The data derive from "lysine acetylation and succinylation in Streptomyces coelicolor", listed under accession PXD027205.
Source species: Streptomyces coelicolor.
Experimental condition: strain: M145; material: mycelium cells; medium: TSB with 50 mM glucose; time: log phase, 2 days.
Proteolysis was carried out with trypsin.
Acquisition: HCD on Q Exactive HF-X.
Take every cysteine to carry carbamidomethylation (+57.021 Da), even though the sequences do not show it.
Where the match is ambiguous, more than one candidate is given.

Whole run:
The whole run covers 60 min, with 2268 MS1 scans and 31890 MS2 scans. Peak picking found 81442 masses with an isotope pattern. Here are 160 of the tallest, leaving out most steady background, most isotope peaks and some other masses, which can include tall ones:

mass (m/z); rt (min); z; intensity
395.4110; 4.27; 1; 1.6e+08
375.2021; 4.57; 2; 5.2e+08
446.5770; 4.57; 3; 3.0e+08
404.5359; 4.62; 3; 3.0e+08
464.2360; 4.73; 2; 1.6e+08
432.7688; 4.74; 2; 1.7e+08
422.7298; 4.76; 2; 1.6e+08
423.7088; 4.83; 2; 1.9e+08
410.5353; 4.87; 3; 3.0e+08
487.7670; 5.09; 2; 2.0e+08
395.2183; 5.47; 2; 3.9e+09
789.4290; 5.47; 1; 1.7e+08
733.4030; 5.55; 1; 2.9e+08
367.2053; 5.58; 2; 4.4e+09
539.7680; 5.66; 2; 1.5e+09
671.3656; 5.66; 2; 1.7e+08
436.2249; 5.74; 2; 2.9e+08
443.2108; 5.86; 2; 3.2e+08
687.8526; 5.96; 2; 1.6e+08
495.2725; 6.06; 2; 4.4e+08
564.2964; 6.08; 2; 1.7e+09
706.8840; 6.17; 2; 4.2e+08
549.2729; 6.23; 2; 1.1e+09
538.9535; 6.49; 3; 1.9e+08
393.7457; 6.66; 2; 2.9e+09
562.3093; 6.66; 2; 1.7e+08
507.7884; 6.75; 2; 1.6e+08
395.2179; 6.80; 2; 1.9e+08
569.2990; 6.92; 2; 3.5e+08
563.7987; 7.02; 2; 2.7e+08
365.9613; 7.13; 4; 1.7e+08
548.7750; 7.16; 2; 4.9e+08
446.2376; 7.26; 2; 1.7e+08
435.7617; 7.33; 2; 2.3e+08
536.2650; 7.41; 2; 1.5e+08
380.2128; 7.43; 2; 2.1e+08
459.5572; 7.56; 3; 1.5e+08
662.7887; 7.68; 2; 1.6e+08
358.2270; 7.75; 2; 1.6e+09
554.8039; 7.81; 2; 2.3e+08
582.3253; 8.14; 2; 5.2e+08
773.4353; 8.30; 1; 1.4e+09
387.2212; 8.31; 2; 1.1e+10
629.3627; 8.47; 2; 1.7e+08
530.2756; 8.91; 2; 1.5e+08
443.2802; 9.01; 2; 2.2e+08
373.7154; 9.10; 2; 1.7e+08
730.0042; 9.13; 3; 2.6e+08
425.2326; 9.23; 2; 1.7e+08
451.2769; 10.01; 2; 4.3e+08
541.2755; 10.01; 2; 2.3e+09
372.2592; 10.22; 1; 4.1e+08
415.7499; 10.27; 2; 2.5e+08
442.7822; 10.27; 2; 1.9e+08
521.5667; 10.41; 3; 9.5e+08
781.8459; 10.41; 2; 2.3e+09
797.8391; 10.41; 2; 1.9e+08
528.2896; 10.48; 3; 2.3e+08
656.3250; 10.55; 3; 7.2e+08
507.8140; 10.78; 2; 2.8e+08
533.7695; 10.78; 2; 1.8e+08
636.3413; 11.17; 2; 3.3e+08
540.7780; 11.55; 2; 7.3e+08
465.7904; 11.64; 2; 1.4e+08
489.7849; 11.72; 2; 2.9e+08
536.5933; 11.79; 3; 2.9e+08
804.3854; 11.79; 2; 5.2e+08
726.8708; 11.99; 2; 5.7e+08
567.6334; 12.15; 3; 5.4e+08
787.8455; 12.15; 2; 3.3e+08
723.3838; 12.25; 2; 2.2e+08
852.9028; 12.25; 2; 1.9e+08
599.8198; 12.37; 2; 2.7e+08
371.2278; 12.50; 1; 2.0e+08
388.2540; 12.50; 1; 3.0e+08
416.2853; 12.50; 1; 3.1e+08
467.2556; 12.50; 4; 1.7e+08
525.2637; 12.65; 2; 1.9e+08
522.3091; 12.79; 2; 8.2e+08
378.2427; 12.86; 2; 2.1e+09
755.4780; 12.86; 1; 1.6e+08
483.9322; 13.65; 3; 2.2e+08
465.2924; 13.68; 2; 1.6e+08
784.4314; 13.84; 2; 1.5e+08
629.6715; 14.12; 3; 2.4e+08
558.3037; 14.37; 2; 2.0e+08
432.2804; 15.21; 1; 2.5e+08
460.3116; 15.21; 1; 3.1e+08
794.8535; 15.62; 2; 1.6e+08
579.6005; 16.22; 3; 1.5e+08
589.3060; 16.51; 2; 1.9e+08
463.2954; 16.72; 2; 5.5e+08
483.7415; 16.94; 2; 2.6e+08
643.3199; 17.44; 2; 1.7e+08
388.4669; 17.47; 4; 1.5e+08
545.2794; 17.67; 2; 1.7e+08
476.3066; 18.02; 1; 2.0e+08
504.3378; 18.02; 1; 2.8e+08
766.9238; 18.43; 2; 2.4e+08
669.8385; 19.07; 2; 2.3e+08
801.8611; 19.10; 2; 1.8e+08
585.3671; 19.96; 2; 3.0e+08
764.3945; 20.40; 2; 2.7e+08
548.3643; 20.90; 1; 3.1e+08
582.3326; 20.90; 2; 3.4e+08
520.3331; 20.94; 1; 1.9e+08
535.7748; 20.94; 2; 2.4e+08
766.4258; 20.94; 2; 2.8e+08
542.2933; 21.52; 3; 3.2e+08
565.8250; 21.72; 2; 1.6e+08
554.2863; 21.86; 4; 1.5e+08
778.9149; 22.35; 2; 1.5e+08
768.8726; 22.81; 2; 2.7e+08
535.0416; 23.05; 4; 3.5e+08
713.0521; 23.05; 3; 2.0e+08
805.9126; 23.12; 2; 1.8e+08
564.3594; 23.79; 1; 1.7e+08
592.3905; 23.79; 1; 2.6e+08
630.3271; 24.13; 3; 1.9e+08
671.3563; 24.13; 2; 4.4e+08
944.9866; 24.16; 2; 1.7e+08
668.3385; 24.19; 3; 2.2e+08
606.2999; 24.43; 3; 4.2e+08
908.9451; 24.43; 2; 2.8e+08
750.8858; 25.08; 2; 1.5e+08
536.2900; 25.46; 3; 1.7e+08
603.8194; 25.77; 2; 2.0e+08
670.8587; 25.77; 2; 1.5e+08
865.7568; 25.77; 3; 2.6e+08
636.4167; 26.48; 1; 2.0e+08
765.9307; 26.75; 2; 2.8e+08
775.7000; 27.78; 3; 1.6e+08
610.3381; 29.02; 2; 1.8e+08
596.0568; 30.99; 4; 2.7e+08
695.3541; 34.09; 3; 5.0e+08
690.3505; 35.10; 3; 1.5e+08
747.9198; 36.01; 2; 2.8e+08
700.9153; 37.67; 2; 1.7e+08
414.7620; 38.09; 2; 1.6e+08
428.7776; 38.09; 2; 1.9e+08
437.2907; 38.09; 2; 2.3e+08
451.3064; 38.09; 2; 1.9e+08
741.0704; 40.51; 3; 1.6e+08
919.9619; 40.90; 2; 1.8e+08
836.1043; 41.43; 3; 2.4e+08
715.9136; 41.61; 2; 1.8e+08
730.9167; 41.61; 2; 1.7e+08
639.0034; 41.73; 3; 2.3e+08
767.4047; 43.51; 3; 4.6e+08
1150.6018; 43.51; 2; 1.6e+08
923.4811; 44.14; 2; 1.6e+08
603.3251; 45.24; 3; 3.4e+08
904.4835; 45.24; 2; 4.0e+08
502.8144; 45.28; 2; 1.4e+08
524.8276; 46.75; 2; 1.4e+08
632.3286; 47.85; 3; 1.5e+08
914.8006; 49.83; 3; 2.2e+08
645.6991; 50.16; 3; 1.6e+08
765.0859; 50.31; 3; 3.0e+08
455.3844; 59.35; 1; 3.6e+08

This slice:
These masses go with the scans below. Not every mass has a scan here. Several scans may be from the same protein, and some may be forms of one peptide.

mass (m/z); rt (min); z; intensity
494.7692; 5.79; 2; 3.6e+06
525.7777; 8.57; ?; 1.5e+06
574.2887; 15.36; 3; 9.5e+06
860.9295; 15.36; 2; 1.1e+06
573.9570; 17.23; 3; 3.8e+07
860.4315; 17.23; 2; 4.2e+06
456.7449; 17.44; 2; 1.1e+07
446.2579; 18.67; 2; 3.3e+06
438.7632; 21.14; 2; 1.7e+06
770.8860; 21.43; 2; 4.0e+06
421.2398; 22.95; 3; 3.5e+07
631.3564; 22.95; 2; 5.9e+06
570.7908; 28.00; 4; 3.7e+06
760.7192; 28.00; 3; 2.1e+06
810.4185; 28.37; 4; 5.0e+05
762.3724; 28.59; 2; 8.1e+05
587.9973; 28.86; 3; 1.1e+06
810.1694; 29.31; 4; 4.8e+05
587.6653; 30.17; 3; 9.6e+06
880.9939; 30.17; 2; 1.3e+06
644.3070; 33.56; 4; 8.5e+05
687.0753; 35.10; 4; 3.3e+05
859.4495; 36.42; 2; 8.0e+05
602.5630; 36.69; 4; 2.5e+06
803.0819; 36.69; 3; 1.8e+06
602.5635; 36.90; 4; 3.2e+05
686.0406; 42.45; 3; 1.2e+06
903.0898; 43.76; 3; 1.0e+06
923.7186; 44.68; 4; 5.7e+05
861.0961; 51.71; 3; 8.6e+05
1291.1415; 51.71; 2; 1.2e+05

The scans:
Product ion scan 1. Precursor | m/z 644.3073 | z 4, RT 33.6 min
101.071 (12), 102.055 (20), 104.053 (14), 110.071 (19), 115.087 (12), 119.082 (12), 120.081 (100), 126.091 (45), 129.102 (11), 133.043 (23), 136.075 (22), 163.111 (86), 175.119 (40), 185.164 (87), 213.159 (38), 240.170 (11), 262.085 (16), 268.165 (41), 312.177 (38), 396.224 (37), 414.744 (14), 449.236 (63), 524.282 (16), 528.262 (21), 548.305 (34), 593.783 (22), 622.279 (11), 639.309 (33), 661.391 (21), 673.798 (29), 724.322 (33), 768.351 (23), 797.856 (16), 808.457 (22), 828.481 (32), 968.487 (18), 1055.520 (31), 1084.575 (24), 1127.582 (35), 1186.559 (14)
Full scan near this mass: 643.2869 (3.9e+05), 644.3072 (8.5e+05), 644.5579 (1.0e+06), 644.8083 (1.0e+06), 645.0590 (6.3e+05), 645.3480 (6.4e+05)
ID: VLPK(ac)QQDEFTCMSCFLVHHR - confident, 99%
Assignments: Imm-Q 101.071, Imm-E 102.055, Imm-M 104.053, Imm-H 110.071, Imm-F 120.081, Imm-K(ac)-17 126.091, Imm-C(cam) 133.043, y1 175.119, a2 185.164, b2 213.159, int. PK(ac)-28 240.170, int. TC 262.085, int. PK(ac) 268.165, y2 312.177, int. PK(ac)Q 396.224, y3 449.236, int. PK(ac)QQ 524.282, y8^2 528.262, y4 548.305, y9^2 593.783, int. PK(ac)QQD 639.309, y5 661.391, y10^2 673.798, y11^2 724.322, int. PK(ac)QQDE 768.351, y12^2 797.856, y6 808.457, y7 968.487, y8 1055.520, y9 1186.559

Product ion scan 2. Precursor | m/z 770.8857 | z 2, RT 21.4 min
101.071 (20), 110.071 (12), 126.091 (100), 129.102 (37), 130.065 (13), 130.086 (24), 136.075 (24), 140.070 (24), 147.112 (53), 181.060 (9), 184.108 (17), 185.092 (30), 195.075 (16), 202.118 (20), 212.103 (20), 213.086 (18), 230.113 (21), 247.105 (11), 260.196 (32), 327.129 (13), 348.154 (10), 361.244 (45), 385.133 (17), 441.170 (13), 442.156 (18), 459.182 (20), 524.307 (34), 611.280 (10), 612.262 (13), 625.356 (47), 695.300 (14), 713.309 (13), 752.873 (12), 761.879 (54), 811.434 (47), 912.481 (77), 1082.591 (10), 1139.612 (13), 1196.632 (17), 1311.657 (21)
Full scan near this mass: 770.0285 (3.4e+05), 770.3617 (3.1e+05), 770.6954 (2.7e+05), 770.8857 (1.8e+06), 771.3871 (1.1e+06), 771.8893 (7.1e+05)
ID: QTDGGK(ac)TWTYTLK - confident, 99%
Assignments: a1 101.071, Imm-K(ac)-17 126.091, y1-18 129.102, y1-17 130.086, Imm-Y 136.075, y1 147.112, a2 202.118, b2-18 212.103, b2-17 213.086, b2 230.113, y2 260.196, b3-18 327.129, y3 361.244, b4-17 385.133, b5-18 441.170, b5-17 442.156, b5 459.182, y4 524.307, b6-18 611.280, b6-17 612.262, y5 625.356, b7-17 713.309, precursor-18^2 761.879, y6 811.434, y7 912.481, y8 1082.591, y9 1139.612, y10 1196.632, y11 1311.657

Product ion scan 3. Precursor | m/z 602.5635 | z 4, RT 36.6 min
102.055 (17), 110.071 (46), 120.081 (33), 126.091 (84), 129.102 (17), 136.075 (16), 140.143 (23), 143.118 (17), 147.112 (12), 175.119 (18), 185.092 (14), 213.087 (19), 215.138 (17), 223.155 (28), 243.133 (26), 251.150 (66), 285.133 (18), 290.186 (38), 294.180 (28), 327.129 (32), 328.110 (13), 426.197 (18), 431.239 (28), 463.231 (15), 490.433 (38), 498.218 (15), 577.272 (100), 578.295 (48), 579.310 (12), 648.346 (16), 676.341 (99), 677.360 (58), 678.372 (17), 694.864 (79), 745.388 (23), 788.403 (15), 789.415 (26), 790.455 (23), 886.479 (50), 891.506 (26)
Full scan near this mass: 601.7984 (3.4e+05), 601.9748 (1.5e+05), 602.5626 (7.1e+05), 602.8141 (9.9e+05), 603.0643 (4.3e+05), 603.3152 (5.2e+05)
ID: HLPDNVLETPDDK(ac)TIVFHFK - confident, 99%
Assignments: Imm-E 102.055, Imm-H 110.071, Imm-F 120.081, Imm-K(ac)-17 126.091, y1-18 129.102, Imm-K(ac) 143.118, y1 147.112, int. PD-28 185.092, int. PD 213.087, int. TI 215.138, a2 223.155, int. LE 243.133, b2 251.150, int. FH 285.133, y2 294.180, int. PDN 327.129, int. PDNV 426.197, y3 431.239, b4 463.231, int. PDDK(ac) 498.218, b5 577.272, a6 648.346, b6 676.341, y11^2 694.864, y12^2 745.388, y6 790.455, y7 891.506

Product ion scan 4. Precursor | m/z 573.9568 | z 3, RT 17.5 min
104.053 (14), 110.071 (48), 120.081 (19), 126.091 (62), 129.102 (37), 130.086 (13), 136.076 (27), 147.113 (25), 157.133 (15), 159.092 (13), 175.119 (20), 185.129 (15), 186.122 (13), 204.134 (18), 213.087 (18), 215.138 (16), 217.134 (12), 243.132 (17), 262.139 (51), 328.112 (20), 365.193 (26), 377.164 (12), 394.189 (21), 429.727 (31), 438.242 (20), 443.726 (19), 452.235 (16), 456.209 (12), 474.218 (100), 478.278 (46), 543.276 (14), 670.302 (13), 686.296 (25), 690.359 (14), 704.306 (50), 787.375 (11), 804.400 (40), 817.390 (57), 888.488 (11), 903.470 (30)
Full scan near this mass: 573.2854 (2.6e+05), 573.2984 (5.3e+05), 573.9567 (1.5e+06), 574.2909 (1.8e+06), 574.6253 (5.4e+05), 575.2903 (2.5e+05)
ID: GK(ac)HLPDNVLETPDDK - confident, 98%
Assignments: Imm-H 110.071, Imm-K(ac)-17 126.091, y1-18 129.102, y1-17 130.086, y1 147.113, int. PD 213.087, int. LE-28 215.138, int. LE 243.132, y2 262.139, int. PDD 328.112, b3 365.193, y3 377.164, b7-17^2 394.189, b8-17^2 443.726, b8^2 452.235, y4-18 456.209, y4 474.218, b4 478.278, y6-18 686.296, b6 690.359, y6 704.306, b14^2 787.375, b7 804.400, y7 817.390, b8 903.470

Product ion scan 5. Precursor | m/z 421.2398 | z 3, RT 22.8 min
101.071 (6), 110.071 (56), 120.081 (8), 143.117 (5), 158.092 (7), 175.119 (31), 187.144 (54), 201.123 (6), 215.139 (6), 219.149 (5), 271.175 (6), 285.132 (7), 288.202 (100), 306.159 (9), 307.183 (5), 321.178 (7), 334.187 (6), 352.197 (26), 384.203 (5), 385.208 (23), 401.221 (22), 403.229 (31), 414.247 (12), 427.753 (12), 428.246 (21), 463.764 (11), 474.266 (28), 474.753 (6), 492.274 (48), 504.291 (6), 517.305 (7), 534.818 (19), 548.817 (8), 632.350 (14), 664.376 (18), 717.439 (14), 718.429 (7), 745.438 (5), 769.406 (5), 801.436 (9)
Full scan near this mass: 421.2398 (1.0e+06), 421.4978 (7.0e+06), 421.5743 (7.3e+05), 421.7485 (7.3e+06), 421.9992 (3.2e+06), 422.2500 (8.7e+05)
ID: TIVFHFK(ac)TAR - confident, 99%
Assignments: Imm-H 110.071, Imm-F 120.081, Imm-K(ac) 143.117, y1-17 158.092, y1 175.119, a2 187.144, b2 215.139, int. VFH 384.203, y6^2 401.221, y7^2 474.753, y4 517.305, y5 664.376, y6 801.436

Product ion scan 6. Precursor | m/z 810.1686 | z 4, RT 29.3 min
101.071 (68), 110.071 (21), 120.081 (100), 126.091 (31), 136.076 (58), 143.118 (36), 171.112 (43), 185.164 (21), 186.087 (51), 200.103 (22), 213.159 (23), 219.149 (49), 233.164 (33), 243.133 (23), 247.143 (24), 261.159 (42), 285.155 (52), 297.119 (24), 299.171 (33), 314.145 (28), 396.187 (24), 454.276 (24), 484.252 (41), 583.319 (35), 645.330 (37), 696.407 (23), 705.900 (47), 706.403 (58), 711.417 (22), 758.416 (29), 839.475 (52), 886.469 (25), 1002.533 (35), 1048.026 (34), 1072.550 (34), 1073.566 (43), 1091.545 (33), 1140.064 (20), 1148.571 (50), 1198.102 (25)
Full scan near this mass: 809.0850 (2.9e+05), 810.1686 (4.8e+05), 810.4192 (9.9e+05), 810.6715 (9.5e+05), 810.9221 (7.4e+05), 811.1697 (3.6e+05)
ID: VAQGQVIFVNSGSGLNAHAGWAAYGASK(ac)HGLK - probable, 90%
Assignments: Imm-Q 101.071, Imm-H 110.071, Imm-F 120.081, Imm-K(ac)-17 126.091, Imm-Y 136.076, a2 143.118, b2 171.112, int. VI-28 185.164, int. QG 186.087, int. AQ 200.103, int. VI 213.159, int. FV-28 219.149, int. IF-28 233.164, int. FV 247.143, int. IF 261.159, int. GQV 285.155, b3 299.171, int. QGQ 314.145, y4 454.276, b5 484.252, b6 583.319, b7 696.407, y6 711.417, y8 839.475, y9 1002.533, y21^2 1048.026, y10 1073.566, y22^2 1091.545, y23-17^2 1140.064, y23^2 1148.571, y24^2 1198.102

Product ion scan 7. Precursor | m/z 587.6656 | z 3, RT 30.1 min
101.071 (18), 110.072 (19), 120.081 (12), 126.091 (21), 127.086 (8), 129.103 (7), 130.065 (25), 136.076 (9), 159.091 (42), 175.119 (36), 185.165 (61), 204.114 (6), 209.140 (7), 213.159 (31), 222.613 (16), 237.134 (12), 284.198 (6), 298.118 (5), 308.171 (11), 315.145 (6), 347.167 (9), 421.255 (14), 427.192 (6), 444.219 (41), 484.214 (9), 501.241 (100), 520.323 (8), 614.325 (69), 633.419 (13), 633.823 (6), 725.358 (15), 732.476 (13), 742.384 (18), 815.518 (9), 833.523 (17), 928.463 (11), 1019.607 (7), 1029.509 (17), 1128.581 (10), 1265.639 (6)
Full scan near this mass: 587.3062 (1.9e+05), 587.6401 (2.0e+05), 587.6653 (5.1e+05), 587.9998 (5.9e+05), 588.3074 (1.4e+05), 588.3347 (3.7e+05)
ID: VLLK(ac)HVTWQLGPGDR - confident, 99%
Assignments: Imm-Q 101.071, Imm-H 110.072, Imm-K(ac)-17 126.091, Imm-W 159.091, y1 175.119, a2 185.165, int. HV-28 209.140, b2 213.159, y4^2 222.613, int. HV 237.134, int. LK(ac) 284.198, int. K(ac)H 308.171, int. WQ 315.145, y3 347.167, int. LK(ac)H 421.255, y4-17 427.192, y4 444.219, y5-17 484.214, y5 501.241, int. LK(ac)HV 520.323, y6 614.325, y7-17 725.358, b6 732.476, y7 742.384, b7-18 815.518, b7 833.523, y8 928.463, b8 1019.607, y9 1029.509, y10 1128.581, y11 1265.639

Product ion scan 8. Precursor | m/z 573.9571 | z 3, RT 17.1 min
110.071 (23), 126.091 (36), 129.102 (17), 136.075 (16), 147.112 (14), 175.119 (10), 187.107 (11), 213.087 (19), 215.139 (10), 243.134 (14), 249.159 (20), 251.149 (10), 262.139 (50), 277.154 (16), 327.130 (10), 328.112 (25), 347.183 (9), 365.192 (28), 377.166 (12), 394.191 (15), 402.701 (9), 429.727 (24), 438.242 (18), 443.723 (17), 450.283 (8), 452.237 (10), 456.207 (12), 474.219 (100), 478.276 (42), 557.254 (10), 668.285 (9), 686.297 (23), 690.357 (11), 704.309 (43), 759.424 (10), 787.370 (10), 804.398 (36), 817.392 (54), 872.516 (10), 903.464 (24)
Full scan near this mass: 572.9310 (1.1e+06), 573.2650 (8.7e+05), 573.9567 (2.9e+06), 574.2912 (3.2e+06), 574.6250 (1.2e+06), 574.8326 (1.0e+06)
The same precursor as scan 4 and at about the same time. Recurring here: that scan's b8^2, b14^2, y1, y2, y3, y4, y6 and y7.
ID: GK(ac)HLPDNVLETPDDK - confident, 99%
Assignments: Imm-H 110.071, Imm-K(ac)-17 126.091, y1-18 129.102, y1 147.112, int. PD 213.087, int. LE-28 215.139, int. LE 243.134, int. HL 251.149, y2 262.139, int. PDN 327.130, int. PDD 328.112, b3-18 347.183, b3 365.192, y3 377.166, b7-17^2 394.191, b7^2 402.701, b8-17^2 443.723, a4 450.283, b8^2 452.237, y4-18 456.207, y4 474.219, b4 478.276, y5-18 557.254, y6-18 686.297, b6 690.357, y6 704.309, b14^2 787.370, b7 804.398, y7 817.392, b8 903.464

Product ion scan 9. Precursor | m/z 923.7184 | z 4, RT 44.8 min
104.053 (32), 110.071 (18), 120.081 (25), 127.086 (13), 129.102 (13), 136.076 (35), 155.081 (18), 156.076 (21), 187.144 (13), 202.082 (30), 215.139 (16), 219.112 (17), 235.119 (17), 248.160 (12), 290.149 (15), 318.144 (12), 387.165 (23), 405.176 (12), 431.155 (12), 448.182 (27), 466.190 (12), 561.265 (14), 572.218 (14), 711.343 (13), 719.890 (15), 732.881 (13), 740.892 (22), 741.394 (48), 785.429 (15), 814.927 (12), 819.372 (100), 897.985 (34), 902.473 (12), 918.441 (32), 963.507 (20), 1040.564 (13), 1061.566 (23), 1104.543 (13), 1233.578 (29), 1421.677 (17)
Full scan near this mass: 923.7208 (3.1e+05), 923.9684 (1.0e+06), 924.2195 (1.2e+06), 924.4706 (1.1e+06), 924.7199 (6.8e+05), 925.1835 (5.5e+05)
ID: TIVFHFK(carb)TARPDLPQMLTMPGYSVVPEETDTK - unlikely, 30%
Assignments: Imm-M 104.053, Imm-H 110.071, Imm-F 120.081, int. PG-28 127.086, y1-18 129.102, Imm-Y 136.076, int. PG 155.081, a2 187.144, b2 215.139, y2 248.160, int. PGY 318.144, int. PGYS 405.176, int. PEETD 572.218, y13^2 711.343, b13^2 785.429, y7 819.372, b15^2 897.985, y8 918.441, b16^2 963.507, b18-18^2 1061.566, y10 1104.543, y13 1421.677

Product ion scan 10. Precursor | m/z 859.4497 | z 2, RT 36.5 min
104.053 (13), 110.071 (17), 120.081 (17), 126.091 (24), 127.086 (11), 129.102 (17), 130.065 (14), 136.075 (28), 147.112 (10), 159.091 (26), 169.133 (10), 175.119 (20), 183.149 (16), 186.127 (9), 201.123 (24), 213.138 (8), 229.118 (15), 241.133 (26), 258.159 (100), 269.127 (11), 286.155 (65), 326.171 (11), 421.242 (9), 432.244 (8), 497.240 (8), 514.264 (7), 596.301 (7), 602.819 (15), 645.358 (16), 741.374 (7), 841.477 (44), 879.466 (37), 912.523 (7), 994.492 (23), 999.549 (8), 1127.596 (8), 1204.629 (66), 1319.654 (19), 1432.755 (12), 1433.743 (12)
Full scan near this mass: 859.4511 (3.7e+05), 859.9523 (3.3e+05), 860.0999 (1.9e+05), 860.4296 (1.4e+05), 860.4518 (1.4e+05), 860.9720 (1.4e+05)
ID: WVIDPIDGTK(ac)NYVR - probable, 90%
Assignments: Imm-K(ac)-17 126.091, Imm-Y 136.075, Imm-W 159.091, y1 175.119, int. ID-28 201.123, int. ID 229.118, a2 258.159, b2 286.155, int. IDP 326.171, b4 514.264, y10^2 602.819, y7 879.466, y8 994.492, y10 1204.629, y11 1319.654

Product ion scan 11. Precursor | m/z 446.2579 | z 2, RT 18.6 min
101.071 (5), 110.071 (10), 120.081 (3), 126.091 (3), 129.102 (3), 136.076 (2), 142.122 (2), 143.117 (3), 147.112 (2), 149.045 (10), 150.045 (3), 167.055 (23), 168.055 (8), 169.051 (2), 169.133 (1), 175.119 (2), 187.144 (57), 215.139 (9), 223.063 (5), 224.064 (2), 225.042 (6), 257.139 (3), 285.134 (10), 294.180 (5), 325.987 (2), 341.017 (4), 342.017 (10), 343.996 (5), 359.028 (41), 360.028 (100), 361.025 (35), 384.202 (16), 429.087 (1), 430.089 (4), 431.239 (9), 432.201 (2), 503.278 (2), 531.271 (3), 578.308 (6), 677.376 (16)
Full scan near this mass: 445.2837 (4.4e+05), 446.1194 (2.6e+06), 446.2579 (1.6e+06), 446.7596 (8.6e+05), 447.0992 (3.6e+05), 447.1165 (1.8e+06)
Against scan 5, the neutral mass is about 370.20 Da lighter. Shared peaks include scan 5's b2. Shifted by that mass: scan 5's y4 to 147.112 (y1 here), y5 to 294.180 (y2 here), y6 to 431.239 (y3 here).
ID: TIVFHFK - probable, 85%
Assignments: Imm-H 110.071, Imm-F 120.081, y1-18 129.102, y1 147.112, a2 187.144, b2 215.139, y2 294.180, int. VFH 384.202, y3 431.239, int. FHF 432.201, int. VFHF 531.271, y4 578.308, y5 677.376

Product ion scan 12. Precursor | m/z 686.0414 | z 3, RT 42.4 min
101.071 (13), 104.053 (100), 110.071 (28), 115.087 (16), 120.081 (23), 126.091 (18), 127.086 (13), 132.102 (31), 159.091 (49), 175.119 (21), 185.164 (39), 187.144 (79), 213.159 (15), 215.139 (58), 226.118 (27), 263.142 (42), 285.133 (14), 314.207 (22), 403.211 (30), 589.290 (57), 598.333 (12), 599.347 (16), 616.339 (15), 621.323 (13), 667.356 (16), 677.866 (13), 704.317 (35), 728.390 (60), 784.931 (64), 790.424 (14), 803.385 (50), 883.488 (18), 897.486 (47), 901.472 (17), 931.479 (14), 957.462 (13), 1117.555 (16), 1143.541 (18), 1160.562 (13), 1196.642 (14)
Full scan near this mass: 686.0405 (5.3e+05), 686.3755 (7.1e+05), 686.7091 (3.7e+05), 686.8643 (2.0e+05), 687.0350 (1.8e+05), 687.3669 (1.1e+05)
ID: TIVFHFK(ac)TARPDLPQML - probable, 90%
Assignments: Imm-Q 101.071, Imm-M 104.053, Imm-H 110.071, Imm-F 120.081, Imm-K(ac)-17 126.091, y1 132.102, int. IV-28 185.164, a2 187.144, int. IV 213.159, b2 215.139, int. PQ 226.118, y2 263.142, int. FH 285.133, b3 314.207, b5 598.333, b12^2 728.390, b13^2 784.931, b15^2 897.486

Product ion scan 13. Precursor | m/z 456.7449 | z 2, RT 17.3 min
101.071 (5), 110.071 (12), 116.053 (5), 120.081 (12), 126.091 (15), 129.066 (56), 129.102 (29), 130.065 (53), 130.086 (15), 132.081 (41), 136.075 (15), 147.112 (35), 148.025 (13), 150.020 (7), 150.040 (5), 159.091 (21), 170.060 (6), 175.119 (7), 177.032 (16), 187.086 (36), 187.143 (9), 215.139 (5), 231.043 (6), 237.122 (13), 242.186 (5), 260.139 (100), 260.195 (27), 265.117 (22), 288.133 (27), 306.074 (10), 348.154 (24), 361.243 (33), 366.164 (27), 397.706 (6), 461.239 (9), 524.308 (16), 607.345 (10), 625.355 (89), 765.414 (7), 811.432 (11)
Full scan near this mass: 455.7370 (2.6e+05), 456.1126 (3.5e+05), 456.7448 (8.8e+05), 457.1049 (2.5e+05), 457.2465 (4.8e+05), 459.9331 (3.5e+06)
Relative to scan 2, this peptide measures about 628.28 Da lighter. The peaks in common include scan 2's y1, y2, y3, y4, y5 and y6.
ID: TWTYTLK - confident, 99%
Assignments: y1-18 129.102, y1-17 130.086, Imm-Y 136.075, y1 147.112, Imm-W 159.091, int. TL-28 187.143, int. TL 215.139, int. TY-28 237.122, y2-18 242.186, a2 260.139, y2 260.195, int. TY 265.117, b2 288.133, int. TYT-18 348.154, y3 361.243, int. TYT 366.164, y6-17^2 397.706, y4 524.308, y5-18 607.345, y5 625.355, y6 811.432

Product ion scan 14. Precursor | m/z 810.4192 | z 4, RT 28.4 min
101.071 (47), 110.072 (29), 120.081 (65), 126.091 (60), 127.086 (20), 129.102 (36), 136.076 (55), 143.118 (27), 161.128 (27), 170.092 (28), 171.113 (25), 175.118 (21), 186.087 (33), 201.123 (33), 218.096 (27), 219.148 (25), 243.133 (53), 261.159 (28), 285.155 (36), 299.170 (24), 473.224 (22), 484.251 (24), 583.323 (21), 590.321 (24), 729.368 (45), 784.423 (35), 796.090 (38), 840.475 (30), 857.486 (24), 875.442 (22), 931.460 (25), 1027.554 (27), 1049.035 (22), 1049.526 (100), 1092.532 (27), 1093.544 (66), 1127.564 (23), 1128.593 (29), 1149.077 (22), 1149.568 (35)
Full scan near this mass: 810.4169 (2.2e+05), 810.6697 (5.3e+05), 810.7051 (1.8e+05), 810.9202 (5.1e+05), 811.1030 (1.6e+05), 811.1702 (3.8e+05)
ID: VAQGQVIFVNSGSGLNAHAGWAAYGASK(carb)HGLK - unlikely, 35%
Assignments: Imm-Q 101.071, Imm-H 110.072, Imm-F 120.081, y1-18 129.102, Imm-Y 136.076, a2 143.118, b2 171.113, int. GQV 285.155, b3 299.170, b5 484.251, b6 583.323, y8 840.475, y11-17 1128.593, y23^2 1149.077

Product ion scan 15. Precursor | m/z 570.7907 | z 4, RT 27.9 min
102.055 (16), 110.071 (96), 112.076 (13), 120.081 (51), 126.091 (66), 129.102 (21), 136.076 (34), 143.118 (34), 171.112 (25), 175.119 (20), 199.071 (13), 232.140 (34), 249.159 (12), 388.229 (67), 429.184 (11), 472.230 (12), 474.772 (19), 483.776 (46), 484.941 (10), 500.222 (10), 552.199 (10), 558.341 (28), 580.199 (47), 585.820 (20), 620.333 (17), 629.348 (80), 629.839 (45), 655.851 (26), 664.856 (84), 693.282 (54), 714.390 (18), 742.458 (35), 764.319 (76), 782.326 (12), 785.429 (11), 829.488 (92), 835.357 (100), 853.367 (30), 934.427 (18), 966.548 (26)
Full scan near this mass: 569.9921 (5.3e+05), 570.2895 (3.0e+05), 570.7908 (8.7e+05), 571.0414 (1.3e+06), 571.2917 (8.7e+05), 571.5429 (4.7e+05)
ID: EDSEHLAAVASGFHSLAK(ac)GVGR - confident, 99%
Assignments: a1 102.055, Imm-H 110.071, Imm-F 120.081, Imm-K(ac)-17 126.091, Imm-K(ac) 143.118, int. AV 171.112, y1 175.119, y2 232.140, y4 388.229, int. SGFH 429.184, y9-18^2 474.772, y9^2 483.776, y5 558.341, b5-18 580.199, y11^2 585.820, y12-18^2 620.333, y13-18^2 655.851, y13^2 664.856, b6-18 693.282, y14^2 714.390, y7 742.458, b7-18 764.319, b7 782.326, y16^2 785.429, y8 829.488, b8-18 835.357, b8 853.367, b9-18 934.427, y9 966.548

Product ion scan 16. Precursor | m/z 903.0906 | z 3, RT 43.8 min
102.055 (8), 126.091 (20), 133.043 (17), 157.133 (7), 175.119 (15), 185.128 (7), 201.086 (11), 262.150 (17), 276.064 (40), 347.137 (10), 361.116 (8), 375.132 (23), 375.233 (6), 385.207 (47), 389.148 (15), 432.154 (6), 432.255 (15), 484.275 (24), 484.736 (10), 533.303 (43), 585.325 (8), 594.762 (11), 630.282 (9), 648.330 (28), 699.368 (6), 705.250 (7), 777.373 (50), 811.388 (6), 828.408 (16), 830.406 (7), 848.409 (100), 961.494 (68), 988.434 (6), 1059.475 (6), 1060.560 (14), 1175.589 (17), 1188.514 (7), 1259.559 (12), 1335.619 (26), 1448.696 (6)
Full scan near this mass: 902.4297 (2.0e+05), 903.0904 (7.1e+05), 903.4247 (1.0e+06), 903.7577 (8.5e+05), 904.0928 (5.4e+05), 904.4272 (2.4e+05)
ID: VDK(ac)VTNECAEAICDVIAEDTGLSR - probable, 95%
Assignments: Imm-E 102.055, Imm-K(ac)-17 126.091, Imm-C(cam) 133.043, int. AI-28 157.133, y1 175.119, int. AI 185.128, int. AE 201.086, y2 262.150, int. CD 276.064, int. ECA 361.116, int. CDV 375.132, y3 375.233, b3 385.207, int. ICD 389.148, int. CAEA 432.154, y4 432.255, b4 484.275, y5 533.303, b5 585.325, b10^2 594.762, b11^2 630.282, y6 648.330, b6 699.368, y7 777.373, b7-17 811.388, b7 828.408, y8-18 830.406, y8 848.409, y9 961.494, b8 988.434, b9 1059.475, y10 1060.560, y11 1175.589, b10 1188.514, b11 1259.559, y12 1335.619, y13 1448.696

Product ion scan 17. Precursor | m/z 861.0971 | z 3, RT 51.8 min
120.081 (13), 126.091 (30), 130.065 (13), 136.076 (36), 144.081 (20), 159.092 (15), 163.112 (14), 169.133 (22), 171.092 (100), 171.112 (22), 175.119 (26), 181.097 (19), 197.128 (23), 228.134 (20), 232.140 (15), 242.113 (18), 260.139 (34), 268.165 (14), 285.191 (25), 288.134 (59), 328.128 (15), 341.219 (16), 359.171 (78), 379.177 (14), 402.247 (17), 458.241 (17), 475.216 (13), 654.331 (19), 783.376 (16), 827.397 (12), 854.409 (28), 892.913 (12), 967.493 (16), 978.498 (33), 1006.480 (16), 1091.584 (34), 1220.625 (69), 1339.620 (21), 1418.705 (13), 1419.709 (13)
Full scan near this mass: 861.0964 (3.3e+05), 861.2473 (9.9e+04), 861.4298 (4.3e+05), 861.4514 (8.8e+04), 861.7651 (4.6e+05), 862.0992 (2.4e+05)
ID: TWAVLGK(ac)MAELGDEALAEHDAVGR - probable, 90%
Assignments: Imm-K(ac)-17 126.091, Imm-W 159.092, y1 175.119, int. AVG 228.134, y2 232.140, a2 260.139, b2 288.134, int. LGK(ac) 341.219, b3 359.171, y4 402.247, b4 458.241, y6 654.331, y7 783.376, y8 854.409, y9 967.493, y13 1339.620

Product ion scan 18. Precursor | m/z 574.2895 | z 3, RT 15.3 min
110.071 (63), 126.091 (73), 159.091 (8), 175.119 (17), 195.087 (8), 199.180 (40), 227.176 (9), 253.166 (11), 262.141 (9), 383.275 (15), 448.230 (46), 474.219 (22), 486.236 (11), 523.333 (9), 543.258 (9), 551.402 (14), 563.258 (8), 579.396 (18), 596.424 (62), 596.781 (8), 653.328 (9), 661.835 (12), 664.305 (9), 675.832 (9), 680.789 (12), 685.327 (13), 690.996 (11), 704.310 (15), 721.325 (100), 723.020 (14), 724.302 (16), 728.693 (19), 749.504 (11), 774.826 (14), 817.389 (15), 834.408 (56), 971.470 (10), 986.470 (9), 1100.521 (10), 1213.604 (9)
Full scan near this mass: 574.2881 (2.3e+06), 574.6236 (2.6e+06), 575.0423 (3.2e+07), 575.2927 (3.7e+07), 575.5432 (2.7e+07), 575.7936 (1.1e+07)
ID: GK(carb)HLPDNVLETPDDK - unlikely, 35%
Assignments: Imm-H 110.071, y2 262.141, y4 474.219, y6 704.310, y7 817.389

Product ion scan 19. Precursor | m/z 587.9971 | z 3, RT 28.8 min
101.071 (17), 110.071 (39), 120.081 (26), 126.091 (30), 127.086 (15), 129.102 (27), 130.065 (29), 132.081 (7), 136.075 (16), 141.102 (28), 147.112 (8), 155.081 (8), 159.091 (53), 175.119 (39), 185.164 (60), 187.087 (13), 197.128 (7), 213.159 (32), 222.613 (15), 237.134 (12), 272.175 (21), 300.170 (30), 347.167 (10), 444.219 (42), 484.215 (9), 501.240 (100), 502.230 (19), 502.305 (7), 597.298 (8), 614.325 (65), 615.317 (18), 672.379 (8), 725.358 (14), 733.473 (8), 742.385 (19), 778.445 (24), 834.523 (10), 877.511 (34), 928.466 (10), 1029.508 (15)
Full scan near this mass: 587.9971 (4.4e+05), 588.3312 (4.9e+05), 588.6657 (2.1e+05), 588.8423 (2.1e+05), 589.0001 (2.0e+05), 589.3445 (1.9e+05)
Against scan 7, this peptide measures about 0.99 Da heavier. Shared peaks include scan 7's y3, y4, y4^2, y5, y6, y7, y8 and y9. Shifted by that mass: that scan's b6 to 733.473, b7 to 834.523.
ID: VLLK(carb)HVTWQLGPGDR - probable, 90%
Assignments: Imm-Q 101.071, Imm-H 110.071, int. GP-28 127.086, int. GP 155.081, Imm-W 159.091, y1 175.119, a2 185.164, b2 213.159, y4^2 222.613, int. HV 237.134, y3 347.167, y4 444.219, y5-17 484.215, y5 501.240, y6-17 597.298, y6 614.325, y7-17 725.358, b6 733.473, y7 742.385, b7 834.523, y8 928.466, y9 1029.508

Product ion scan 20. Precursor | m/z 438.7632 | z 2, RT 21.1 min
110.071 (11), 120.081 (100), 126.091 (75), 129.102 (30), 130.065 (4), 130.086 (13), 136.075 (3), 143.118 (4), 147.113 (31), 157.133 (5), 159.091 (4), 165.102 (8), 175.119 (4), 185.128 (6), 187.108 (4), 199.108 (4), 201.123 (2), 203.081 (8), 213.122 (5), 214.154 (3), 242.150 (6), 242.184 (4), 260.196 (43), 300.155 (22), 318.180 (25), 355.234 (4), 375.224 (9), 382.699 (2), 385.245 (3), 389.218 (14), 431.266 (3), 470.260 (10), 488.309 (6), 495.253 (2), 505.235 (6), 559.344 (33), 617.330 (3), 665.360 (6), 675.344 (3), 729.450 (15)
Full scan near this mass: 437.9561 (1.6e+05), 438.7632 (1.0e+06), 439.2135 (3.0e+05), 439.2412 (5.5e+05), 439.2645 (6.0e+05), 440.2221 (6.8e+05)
ID: FK(ac)ALDLK - confident, 99%
Assignments: Imm-F 120.081, Imm-K(ac)-17 126.091, y1-18 129.102, y1-17 130.086, Imm-K(ac) 143.118, y1 147.113, int. AL-28 157.133, int. AL 185.128, int. K(ac)A-28 214.154, int. K(ac)A 242.150, y2-18 242.184, y2 260.196, int. ALD 300.155, b2 318.180, int. K(ac)AL 355.234, y3 375.224, b3 389.218, int. K(ac)ALD 470.260, y4 488.309, y5 559.344, b5 617.330, y6 729.450

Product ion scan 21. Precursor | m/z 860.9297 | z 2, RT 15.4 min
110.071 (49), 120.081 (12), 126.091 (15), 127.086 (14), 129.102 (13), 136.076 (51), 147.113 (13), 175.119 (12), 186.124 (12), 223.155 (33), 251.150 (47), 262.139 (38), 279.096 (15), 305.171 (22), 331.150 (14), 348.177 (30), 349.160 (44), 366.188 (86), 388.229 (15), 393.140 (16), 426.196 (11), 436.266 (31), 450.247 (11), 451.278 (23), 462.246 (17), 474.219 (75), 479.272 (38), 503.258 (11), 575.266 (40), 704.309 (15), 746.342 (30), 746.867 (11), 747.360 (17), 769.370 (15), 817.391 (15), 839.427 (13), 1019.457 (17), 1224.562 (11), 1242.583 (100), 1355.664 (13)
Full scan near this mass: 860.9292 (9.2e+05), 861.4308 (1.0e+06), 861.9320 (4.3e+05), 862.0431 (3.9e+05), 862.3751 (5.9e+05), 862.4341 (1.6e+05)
Compared with scan 8, this peptide measures about 1.00 Da heavier. Shared peaks include scan 8's y1, y2, y4, y6 and y7. Shifted by that mass: scan 8's b3 to 366.188, b4 to 479.272.
ID: GK(carb)HLPDNVLETPDDK - probable, 85%
Assignments: Imm-H 110.071, y1-18 129.102, y1 147.113, int. HL-28 223.155, int. HL 251.150, y2 262.139, b3-18 348.177, b3-17 349.160, b3 366.188, int. PDNV 426.196, a4 451.278, b4-17 462.246, y4 474.219, b4 479.272, y5 575.266, y6 704.309, y13^2 746.867, y7 817.391, y11-18 1224.562, y11 1242.583, y12 1355.664

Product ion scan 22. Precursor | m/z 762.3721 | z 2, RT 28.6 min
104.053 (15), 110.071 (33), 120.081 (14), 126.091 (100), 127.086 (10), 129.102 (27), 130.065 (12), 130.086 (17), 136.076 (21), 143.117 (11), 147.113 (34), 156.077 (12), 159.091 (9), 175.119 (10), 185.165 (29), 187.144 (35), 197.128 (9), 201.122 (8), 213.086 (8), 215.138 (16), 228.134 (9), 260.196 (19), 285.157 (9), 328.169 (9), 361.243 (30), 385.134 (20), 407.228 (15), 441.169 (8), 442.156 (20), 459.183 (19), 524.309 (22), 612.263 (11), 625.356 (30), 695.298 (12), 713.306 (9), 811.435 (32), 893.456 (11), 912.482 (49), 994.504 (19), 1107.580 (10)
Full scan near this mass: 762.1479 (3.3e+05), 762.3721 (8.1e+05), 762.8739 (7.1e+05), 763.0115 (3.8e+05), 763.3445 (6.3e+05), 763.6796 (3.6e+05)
Against scan 2, this peptide measures about 17.03 Da lighter. Shared peaks include scan 2's y1, y2, y3, y4, y5, y6 and y7. Shifted by that mass: that scan's b2 to 213.086, b5 to 442.156.
ID: (pyro)-QTDGGK(ac)TWTYTLK - confident, 99%
Assignments: Imm-K(ac)-17 126.091, y1-18 129.102, y1-17 130.086, Imm-Y 136.076, Imm-K(ac) 143.117, y1 147.113, Imm-W 159.091, int. TL-28 187.144, int. TL-18 197.128, b2 213.086, int. TL 215.138, int. GK(ac) 228.134, y2 260.196, int. GGK(ac) 285.157, y3 361.243, b4 385.134, b5 442.156, y4 524.309, b6 612.263, y5 625.356, b7-18 695.298, b7 713.306, y6 811.435, y7 912.482

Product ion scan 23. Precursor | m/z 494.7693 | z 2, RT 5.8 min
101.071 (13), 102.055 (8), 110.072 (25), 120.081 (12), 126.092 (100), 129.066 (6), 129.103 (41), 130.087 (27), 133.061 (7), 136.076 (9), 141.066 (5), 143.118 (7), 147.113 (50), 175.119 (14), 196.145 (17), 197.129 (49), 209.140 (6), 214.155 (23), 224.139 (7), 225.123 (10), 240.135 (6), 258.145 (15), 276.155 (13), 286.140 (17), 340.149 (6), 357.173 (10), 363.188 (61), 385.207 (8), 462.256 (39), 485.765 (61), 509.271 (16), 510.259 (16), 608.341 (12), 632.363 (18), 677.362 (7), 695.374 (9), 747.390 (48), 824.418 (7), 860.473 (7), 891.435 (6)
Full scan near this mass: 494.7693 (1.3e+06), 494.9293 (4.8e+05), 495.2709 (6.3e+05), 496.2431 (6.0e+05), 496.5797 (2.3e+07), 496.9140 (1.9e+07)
ID: QLDK(ac)VSEK - confident, 99%
Assignments: a1 101.071, Imm-E 102.055, Imm-K(ac)-17 126.092, y1-18 129.103, y1-17 130.087, Imm-K(ac) 143.118, y1 147.113, a2 214.155, b2-18 224.139, b2-17 225.123, y2-18 258.145, y2 276.155, int. DK(ac) 286.140, b3-17 340.149, b3 357.173, y3 363.188, int. DK(ac)V 385.207, y4 462.256, precursor-18^2 485.765, b4-18 509.271, b4-17 510.259, b5-18 608.341, y5 632.363, b6-18 695.374, y6 747.390, b7-18 824.418, y7 860.473

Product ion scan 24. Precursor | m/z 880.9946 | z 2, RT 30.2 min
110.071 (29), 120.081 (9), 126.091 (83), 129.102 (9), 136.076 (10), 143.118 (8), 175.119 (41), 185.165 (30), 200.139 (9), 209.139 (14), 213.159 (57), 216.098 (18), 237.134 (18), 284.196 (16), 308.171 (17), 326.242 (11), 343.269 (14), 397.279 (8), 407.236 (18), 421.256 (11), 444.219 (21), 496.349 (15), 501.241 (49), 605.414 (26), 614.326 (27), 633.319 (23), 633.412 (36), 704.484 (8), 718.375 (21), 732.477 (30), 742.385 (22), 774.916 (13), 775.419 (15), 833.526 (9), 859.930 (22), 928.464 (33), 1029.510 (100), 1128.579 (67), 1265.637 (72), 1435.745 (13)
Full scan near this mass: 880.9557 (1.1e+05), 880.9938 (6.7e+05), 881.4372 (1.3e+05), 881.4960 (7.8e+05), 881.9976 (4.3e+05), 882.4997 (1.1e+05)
Same neutral mass as scan 7, in a different charge state and at about the same time. Recurring here: scan 7's y4, y5, y6, y7, y8, y9, y10 and y11.
ID: VLLK(ac)HVTWQLGPGDR - confident, 99%
Assignments: Imm-H 110.071, Imm-K(ac)-17 126.091, Imm-K(ac) 143.118, y1 175.119, a2 185.165, int. HV-28 209.139, b2 213.159, int. HV 237.134, int. LK(ac) 284.196, int. K(ac)H 308.171, b3 326.242, int. LLK(ac) 397.279, int. LK(ac)H 421.256, y4 444.219, b4 496.349, y5 501.241, a5 605.414, y6 614.326, y11^2 633.319, b5 633.412, a6 704.484, y12^2 718.375, b6 732.477, y7 742.385, y13^2 774.916, y13^2 iso1 775.419, b7 833.526, y8 928.464, y9 1029.510, y10 1128.579, y11 1265.637, y12 1435.745

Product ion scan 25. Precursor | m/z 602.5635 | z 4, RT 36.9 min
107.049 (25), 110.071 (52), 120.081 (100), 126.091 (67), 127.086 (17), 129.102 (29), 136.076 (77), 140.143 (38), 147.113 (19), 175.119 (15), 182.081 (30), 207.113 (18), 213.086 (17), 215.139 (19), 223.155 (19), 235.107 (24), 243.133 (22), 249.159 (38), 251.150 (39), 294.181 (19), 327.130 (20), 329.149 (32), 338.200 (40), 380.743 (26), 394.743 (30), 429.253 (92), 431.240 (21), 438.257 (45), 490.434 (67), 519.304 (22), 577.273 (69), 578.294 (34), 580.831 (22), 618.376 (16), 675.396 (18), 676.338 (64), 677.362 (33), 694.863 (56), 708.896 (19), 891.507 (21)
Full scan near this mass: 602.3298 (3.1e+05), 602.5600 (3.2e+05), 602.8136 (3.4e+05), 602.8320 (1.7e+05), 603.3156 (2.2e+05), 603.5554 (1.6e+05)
The same precursor as scan 3 and at about the same time. Recurring here: scan 3's b2, b5, b6, y1, y2, y3, y7 and y11^2.
ID: HLPDNVLETPDDK(ac)TIVFHFK - probable, 90%
Assignments: Imm-H 110.071, Imm-F 120.081, Imm-K(ac)-17 126.091, y1-18 129.102, y1 147.113, a2 223.155, b2 251.150, y2 294.181, int. PDN 327.130, y3 431.240, b5 577.273, b6 676.338, y11^2 694.863, y7 891.507

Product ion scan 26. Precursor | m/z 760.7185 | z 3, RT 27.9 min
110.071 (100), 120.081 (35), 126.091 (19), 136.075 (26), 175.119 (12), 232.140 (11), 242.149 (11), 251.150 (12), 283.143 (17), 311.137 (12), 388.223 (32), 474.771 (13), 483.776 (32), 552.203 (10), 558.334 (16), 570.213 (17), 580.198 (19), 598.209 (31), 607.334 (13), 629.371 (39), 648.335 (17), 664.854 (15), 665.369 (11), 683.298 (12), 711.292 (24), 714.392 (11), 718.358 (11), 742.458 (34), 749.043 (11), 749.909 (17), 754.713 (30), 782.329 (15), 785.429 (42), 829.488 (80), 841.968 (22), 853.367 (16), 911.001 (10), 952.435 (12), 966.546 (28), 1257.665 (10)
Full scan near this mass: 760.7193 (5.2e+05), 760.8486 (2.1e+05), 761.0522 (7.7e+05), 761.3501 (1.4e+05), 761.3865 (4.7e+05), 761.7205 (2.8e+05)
The same neutral mass as scan 15, in a different charge state and at about the same time. The peaks in common include that scan's y5, y7, y8, y9, y9^2, y13^2, y14^2 and y16^2.
ID: EDSEHLAAVASGFHSLAK(ac)GVGR - confident, 99%
Assignments: Imm-H 110.071, Imm-F 120.081, Imm-K(ac)-17 126.091, y1 175.119, y2 232.140, int. AK(ac) 242.149, int. HL 251.150, y9-18^2 474.771, y9^2 483.776, y5 558.334, a5 570.213, b5-18 580.198, b5 598.209, y6 629.371, y13^2 664.854, a6 683.298, b6 711.292, y14^2 714.392, y7 742.458, y15^2 749.909, precursor-18^3 754.713, b7 782.329, y16^2 785.429, y8 829.488, y17^2 841.968, b8 853.367, b9 952.435, y9 966.546, y12 1257.665

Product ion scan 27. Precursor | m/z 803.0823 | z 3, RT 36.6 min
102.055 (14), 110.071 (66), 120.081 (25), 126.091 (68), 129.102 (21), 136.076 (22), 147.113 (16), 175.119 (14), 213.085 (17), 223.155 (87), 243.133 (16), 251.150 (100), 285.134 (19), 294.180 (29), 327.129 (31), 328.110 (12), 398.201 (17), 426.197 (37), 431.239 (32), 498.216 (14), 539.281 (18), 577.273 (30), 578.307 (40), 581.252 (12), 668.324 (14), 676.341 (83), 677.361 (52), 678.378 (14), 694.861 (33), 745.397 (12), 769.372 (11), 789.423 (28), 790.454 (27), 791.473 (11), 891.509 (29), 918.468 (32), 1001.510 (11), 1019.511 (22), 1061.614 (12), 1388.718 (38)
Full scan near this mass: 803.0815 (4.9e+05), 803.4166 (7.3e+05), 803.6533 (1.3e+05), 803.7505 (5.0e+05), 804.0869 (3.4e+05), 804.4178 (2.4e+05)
The same neutral mass as scan 3, at another charge and at about the same time. The peaks in common include scan 3's b5, b6, y1, y2, y3, y6, y7 and y11^2.
ID: HLPDNVLETPDDK(ac)TIVFHFK - confident, 99%
Assignments: Imm-E 102.055, Imm-H 110.071, Imm-F 120.081, Imm-K(ac)-17 126.091, y1-18 129.102, y1 147.113, int. PD 213.085, a2 223.155, int. LE 243.133, b2 251.150, int. FH 285.134, y2 294.180, int. PDN 327.129, int. PDNV 426.197, y3 431.239, int. PDDK(ac) 498.216, int. PDNVL 539.281, b5 577.273, y4 578.307, int. PDNVLE 668.324, b6 676.341, y11^2 694.861, b7 789.423, y6 790.454, y7 891.509, b8 918.468, b9-18 1001.510, b9 1019.511, y8 1061.614, y11 1388.718

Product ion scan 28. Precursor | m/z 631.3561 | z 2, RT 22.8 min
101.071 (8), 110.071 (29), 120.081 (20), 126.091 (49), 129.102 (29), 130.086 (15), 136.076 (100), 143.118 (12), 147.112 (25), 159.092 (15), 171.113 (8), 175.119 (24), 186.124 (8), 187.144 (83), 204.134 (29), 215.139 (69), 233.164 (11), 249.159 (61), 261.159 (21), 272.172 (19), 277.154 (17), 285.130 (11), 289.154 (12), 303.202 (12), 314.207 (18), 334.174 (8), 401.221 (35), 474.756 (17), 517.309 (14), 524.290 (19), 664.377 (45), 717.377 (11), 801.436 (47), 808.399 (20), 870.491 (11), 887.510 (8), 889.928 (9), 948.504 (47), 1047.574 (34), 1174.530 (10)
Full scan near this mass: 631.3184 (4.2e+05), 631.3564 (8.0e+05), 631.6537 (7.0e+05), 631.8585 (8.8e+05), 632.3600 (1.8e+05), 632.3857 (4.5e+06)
The same neutral mass as scan 5, at another charge and at about the same time. Shared peaks include that scan's b2, y1, y4, y5, y6, y6^2 and y7^2.
ID: TIVFHFK(ac)TAR - confident, 99%
Assignments: Imm-H 110.071, Imm-F 120.081, Imm-K(ac)-17 126.091, Imm-K(ac) 143.118, y1 175.119, a2 187.144, b2 215.139, b3 314.207, y6^2 401.221, y7^2 474.756, y4 517.309, y8^2 524.290, y5 664.377, y6 801.436, y7 948.504, y8 1047.574

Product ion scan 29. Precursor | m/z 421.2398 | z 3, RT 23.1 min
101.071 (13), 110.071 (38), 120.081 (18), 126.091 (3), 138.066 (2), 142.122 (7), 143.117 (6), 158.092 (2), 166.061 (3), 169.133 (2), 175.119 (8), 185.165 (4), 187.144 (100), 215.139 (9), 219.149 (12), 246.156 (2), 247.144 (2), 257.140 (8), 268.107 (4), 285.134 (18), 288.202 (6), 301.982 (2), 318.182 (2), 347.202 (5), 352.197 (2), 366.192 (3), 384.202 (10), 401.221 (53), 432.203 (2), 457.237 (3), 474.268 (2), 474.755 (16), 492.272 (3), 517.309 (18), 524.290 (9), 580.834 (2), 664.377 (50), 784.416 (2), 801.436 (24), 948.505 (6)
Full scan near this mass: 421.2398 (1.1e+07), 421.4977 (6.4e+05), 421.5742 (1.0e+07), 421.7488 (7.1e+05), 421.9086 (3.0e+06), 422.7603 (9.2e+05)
The same precursor as scan 5 and at about the same time. The peaks in common include scan 5's b2, y1, y4, y5, y6, y6^2 and y7^2.
ID: TIVFHFK(ac)TAR - confident, 99%
Assignments: Imm-H 110.071, Imm-F 120.081, Imm-K(ac)-17 126.091, Imm-K(ac) 143.117, y1-17 158.092, y1 175.119, a2 187.144, b2 215.139, int. VF-28 219.149, y2 246.156, int. VF 247.144, int. FH-28 257.140, int. FH 285.134, int. FK(ac) 318.182, y3 347.202, int. VFH 384.202, y6^2 401.221, int. FHF 432.203, y7^2 474.755, y4 517.309, y8^2 524.290, y9^2 580.834, y5 664.377, y6-17 784.416, y6 801.436, y7 948.505

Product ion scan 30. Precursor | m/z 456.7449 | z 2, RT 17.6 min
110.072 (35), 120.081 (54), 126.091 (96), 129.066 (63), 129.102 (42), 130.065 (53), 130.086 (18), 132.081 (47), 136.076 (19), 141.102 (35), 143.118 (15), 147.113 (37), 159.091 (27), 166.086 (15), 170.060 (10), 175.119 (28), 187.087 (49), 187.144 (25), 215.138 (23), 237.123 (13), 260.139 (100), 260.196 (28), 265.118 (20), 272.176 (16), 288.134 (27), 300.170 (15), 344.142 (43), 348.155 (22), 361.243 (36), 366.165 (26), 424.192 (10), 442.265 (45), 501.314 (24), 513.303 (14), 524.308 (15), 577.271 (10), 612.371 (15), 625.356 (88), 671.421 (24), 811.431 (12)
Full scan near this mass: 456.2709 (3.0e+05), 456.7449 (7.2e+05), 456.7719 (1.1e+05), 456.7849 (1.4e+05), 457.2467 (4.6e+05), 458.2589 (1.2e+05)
Same precursor as scan 13 and at about the same time. Recurring here: scan 13's b2, y1, y2, y3, y4, y5 and y6.
ID: TWTYTLK - confident, 99%
Assignments: y1-18 129.102, y1-17 130.086, Imm-Y 136.076, y1 147.113, Imm-W 159.091, a2 260.139, y2 260.196, b2 288.134, int. TYT-18 348.155, y3 361.243, int. TYT 366.165, y4 524.308, y5 625.356, y6 811.431

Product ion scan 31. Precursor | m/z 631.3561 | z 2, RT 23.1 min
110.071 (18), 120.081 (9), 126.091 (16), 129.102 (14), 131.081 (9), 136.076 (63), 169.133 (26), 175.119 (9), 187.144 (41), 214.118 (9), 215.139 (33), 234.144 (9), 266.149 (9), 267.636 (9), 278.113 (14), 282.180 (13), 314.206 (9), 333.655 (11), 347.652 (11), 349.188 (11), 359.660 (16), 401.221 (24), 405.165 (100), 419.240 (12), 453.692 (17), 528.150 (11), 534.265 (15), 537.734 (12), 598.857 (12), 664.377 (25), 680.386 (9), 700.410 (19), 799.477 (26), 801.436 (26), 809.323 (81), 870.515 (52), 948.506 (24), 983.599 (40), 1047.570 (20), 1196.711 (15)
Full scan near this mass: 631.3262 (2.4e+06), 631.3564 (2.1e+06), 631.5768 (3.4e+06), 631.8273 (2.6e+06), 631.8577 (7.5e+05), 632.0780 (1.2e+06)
Same precursor as scan 28 and at about the same time. Recurring here: that scan's b2, b3, y1, y5, y6, y6^2, y7 and y8.
ID: TIVFHFK(ac)TAR - confident, 99%
Assignments: Imm-H 110.071, Imm-F 120.081, Imm-K(ac)-17 126.091, y1 175.119, a2 187.144, b2 215.139, b3 314.206, y6^2 401.221, y5 664.377, y6 801.436, y7 948.506, y8 1047.570

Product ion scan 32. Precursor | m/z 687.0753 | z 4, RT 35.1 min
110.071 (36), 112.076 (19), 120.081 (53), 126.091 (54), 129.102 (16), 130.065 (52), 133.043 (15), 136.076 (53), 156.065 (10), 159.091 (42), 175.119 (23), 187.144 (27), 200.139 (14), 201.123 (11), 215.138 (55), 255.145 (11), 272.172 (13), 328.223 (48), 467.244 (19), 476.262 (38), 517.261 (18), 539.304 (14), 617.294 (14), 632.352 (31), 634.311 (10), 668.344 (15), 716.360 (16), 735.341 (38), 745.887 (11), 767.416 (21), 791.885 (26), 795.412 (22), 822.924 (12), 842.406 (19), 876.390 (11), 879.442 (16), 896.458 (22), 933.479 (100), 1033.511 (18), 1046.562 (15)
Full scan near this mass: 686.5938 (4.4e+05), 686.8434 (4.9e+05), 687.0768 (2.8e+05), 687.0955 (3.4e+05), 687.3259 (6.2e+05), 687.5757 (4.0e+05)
ID: YGPEK(ac)VCWTLSDAYHEVEGGHIR - confident, 98%
Assignments: Imm-H 110.071, Imm-K(ac)-17 126.091, Imm-C(cam) 133.043, Imm-Y 136.076, Imm-W 159.091, y1 175.119, y9^2 517.261, y5 539.304, b5 617.294, y11^2 634.311, y6 668.344, b6 716.360, y13^2 735.341, y7 767.416, y14^2 791.885, y15^2 842.406, b7 876.390, y8 896.458, y9 1033.511

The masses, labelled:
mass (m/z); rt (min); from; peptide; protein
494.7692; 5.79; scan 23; QLDK(ac)VSEK; ABC transporter ATP-binding subunit (Q9K3R7)
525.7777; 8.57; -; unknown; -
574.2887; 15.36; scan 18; GK(carb)HLPDNVLETPDDK (only a guess); bldKB, if the peptide is right
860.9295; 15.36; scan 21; GK(carb)HLPDNVLETPDDK; bldKB
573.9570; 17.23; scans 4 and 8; GK(ac)HLPDNVLETPDDK; bldKB
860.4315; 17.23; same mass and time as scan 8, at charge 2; GK(ac)HLPDNVLETPDDK; bldKB
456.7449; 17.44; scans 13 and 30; TWTYTLK; bldKB
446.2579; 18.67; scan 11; TIVFHFK; bldKB
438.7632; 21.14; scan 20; FK(ac)ALDLK; hisN
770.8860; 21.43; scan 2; QTDGGK(ac)TWTYTLK; bldKB
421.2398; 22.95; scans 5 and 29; TIVFHFK(ac)TAR; bldKB
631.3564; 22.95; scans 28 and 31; TIVFHFK(ac)TAR; bldKB
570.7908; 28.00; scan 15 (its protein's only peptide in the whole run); EDSEHLAAVASGFHSLAK(ac)GVGR; cvnB4 (rests on one peptide)
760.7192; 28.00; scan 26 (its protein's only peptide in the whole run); EDSEHLAAVASGFHSLAK(ac)GVGR; cvnB4 (rests on one peptide)
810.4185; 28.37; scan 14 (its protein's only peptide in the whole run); VAQGQVIFVNSGSGLNAHAGWAAYGASK(carb)HGLK (only a guess); Oxidoreductase (Q9Z587), if the peptide is right (rests on one peptide)
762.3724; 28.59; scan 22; (pyro)-QTDGGK(ac)TWTYTLK; bldKB
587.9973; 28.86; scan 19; VLLK(carb)HVTWQLGPGDR; ABC transporter ATP-binding subunit (Q9K3R7)
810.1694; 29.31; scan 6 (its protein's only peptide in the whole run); VAQGQVIFVNSGSGLNAHAGWAAYGASK(ac)HGLK; Oxidoreductase (Q9Z587) (rests on one peptide)
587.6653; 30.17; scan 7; VLLK(ac)HVTWQLGPGDR; ABC transporter ATP-binding subunit (Q9K3R7)
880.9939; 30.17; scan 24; VLLK(ac)HVTWQLGPGDR; ABC transporter ATP-binding subunit (Q9K3R7)
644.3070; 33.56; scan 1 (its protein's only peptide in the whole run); VLPK(ac)QQDEFTCMSCFLVHHR; DUF4193 domain-containing protein (O54130) (rests on one peptide)
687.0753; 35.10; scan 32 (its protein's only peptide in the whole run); YGPEK(ac)VCWTLSDAYHEVEGGHIR; Methyltransferase (Q9KXK3) (rests on one peptide)
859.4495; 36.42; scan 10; WVIDPIDGTK(ac)NYVR; hisN
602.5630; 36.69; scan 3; HLPDNVLETPDDK(ac)TIVFHFK; bldKB
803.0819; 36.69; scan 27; HLPDNVLETPDDK(ac)TIVFHFK; bldKB
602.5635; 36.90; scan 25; HLPDNVLETPDDK(ac)TIVFHFK; bldKB
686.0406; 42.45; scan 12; TIVFHFK(ac)TARPDLPQML; bldKB
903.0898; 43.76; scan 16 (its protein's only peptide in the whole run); VDK(ac)VTNECAEAICDVIAEDTGLSR; TetR-family transcriptional regulator (Q9FBI8) (rests on one peptide)
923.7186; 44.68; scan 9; TIVFHFK(carb)TARPDLPQMLTMPGYSVVPEETDTK (only a guess); bldKB, if the peptide is right
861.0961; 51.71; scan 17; TWAVLGK(ac)MAELGDEALAEHDAVGR; murF
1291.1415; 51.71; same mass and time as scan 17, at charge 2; TWAVLGK(ac)MAELGDEALAEHDAVGR; murF

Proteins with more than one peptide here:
- Scans 2, 3, 4, 5, 8, 11, 12, 13, 21, 22, 25, 27, 28, 29, 30 and 31: 7 peptides of BldKB, putative ABC transport system lipoprotein (bldKB, Q93IU2). These scans cover residues 132-144 and 200-231 of its 600 residues. Scans 9 and 18 may belong here too.
- Scans 7, 19, 23 and 24: 2 peptides of ABC transporter ATP-binding subunit (SCO3147, Q9K3R7). These scans cover residues 304-318 and 551-558 of its 604 residues.
- Scans 10 and 20: 2 peptides of Histidinol-phosphatase (hisN, Q9K4B1). These scans cover residues 26-32 and 81-94 of its 266 residues.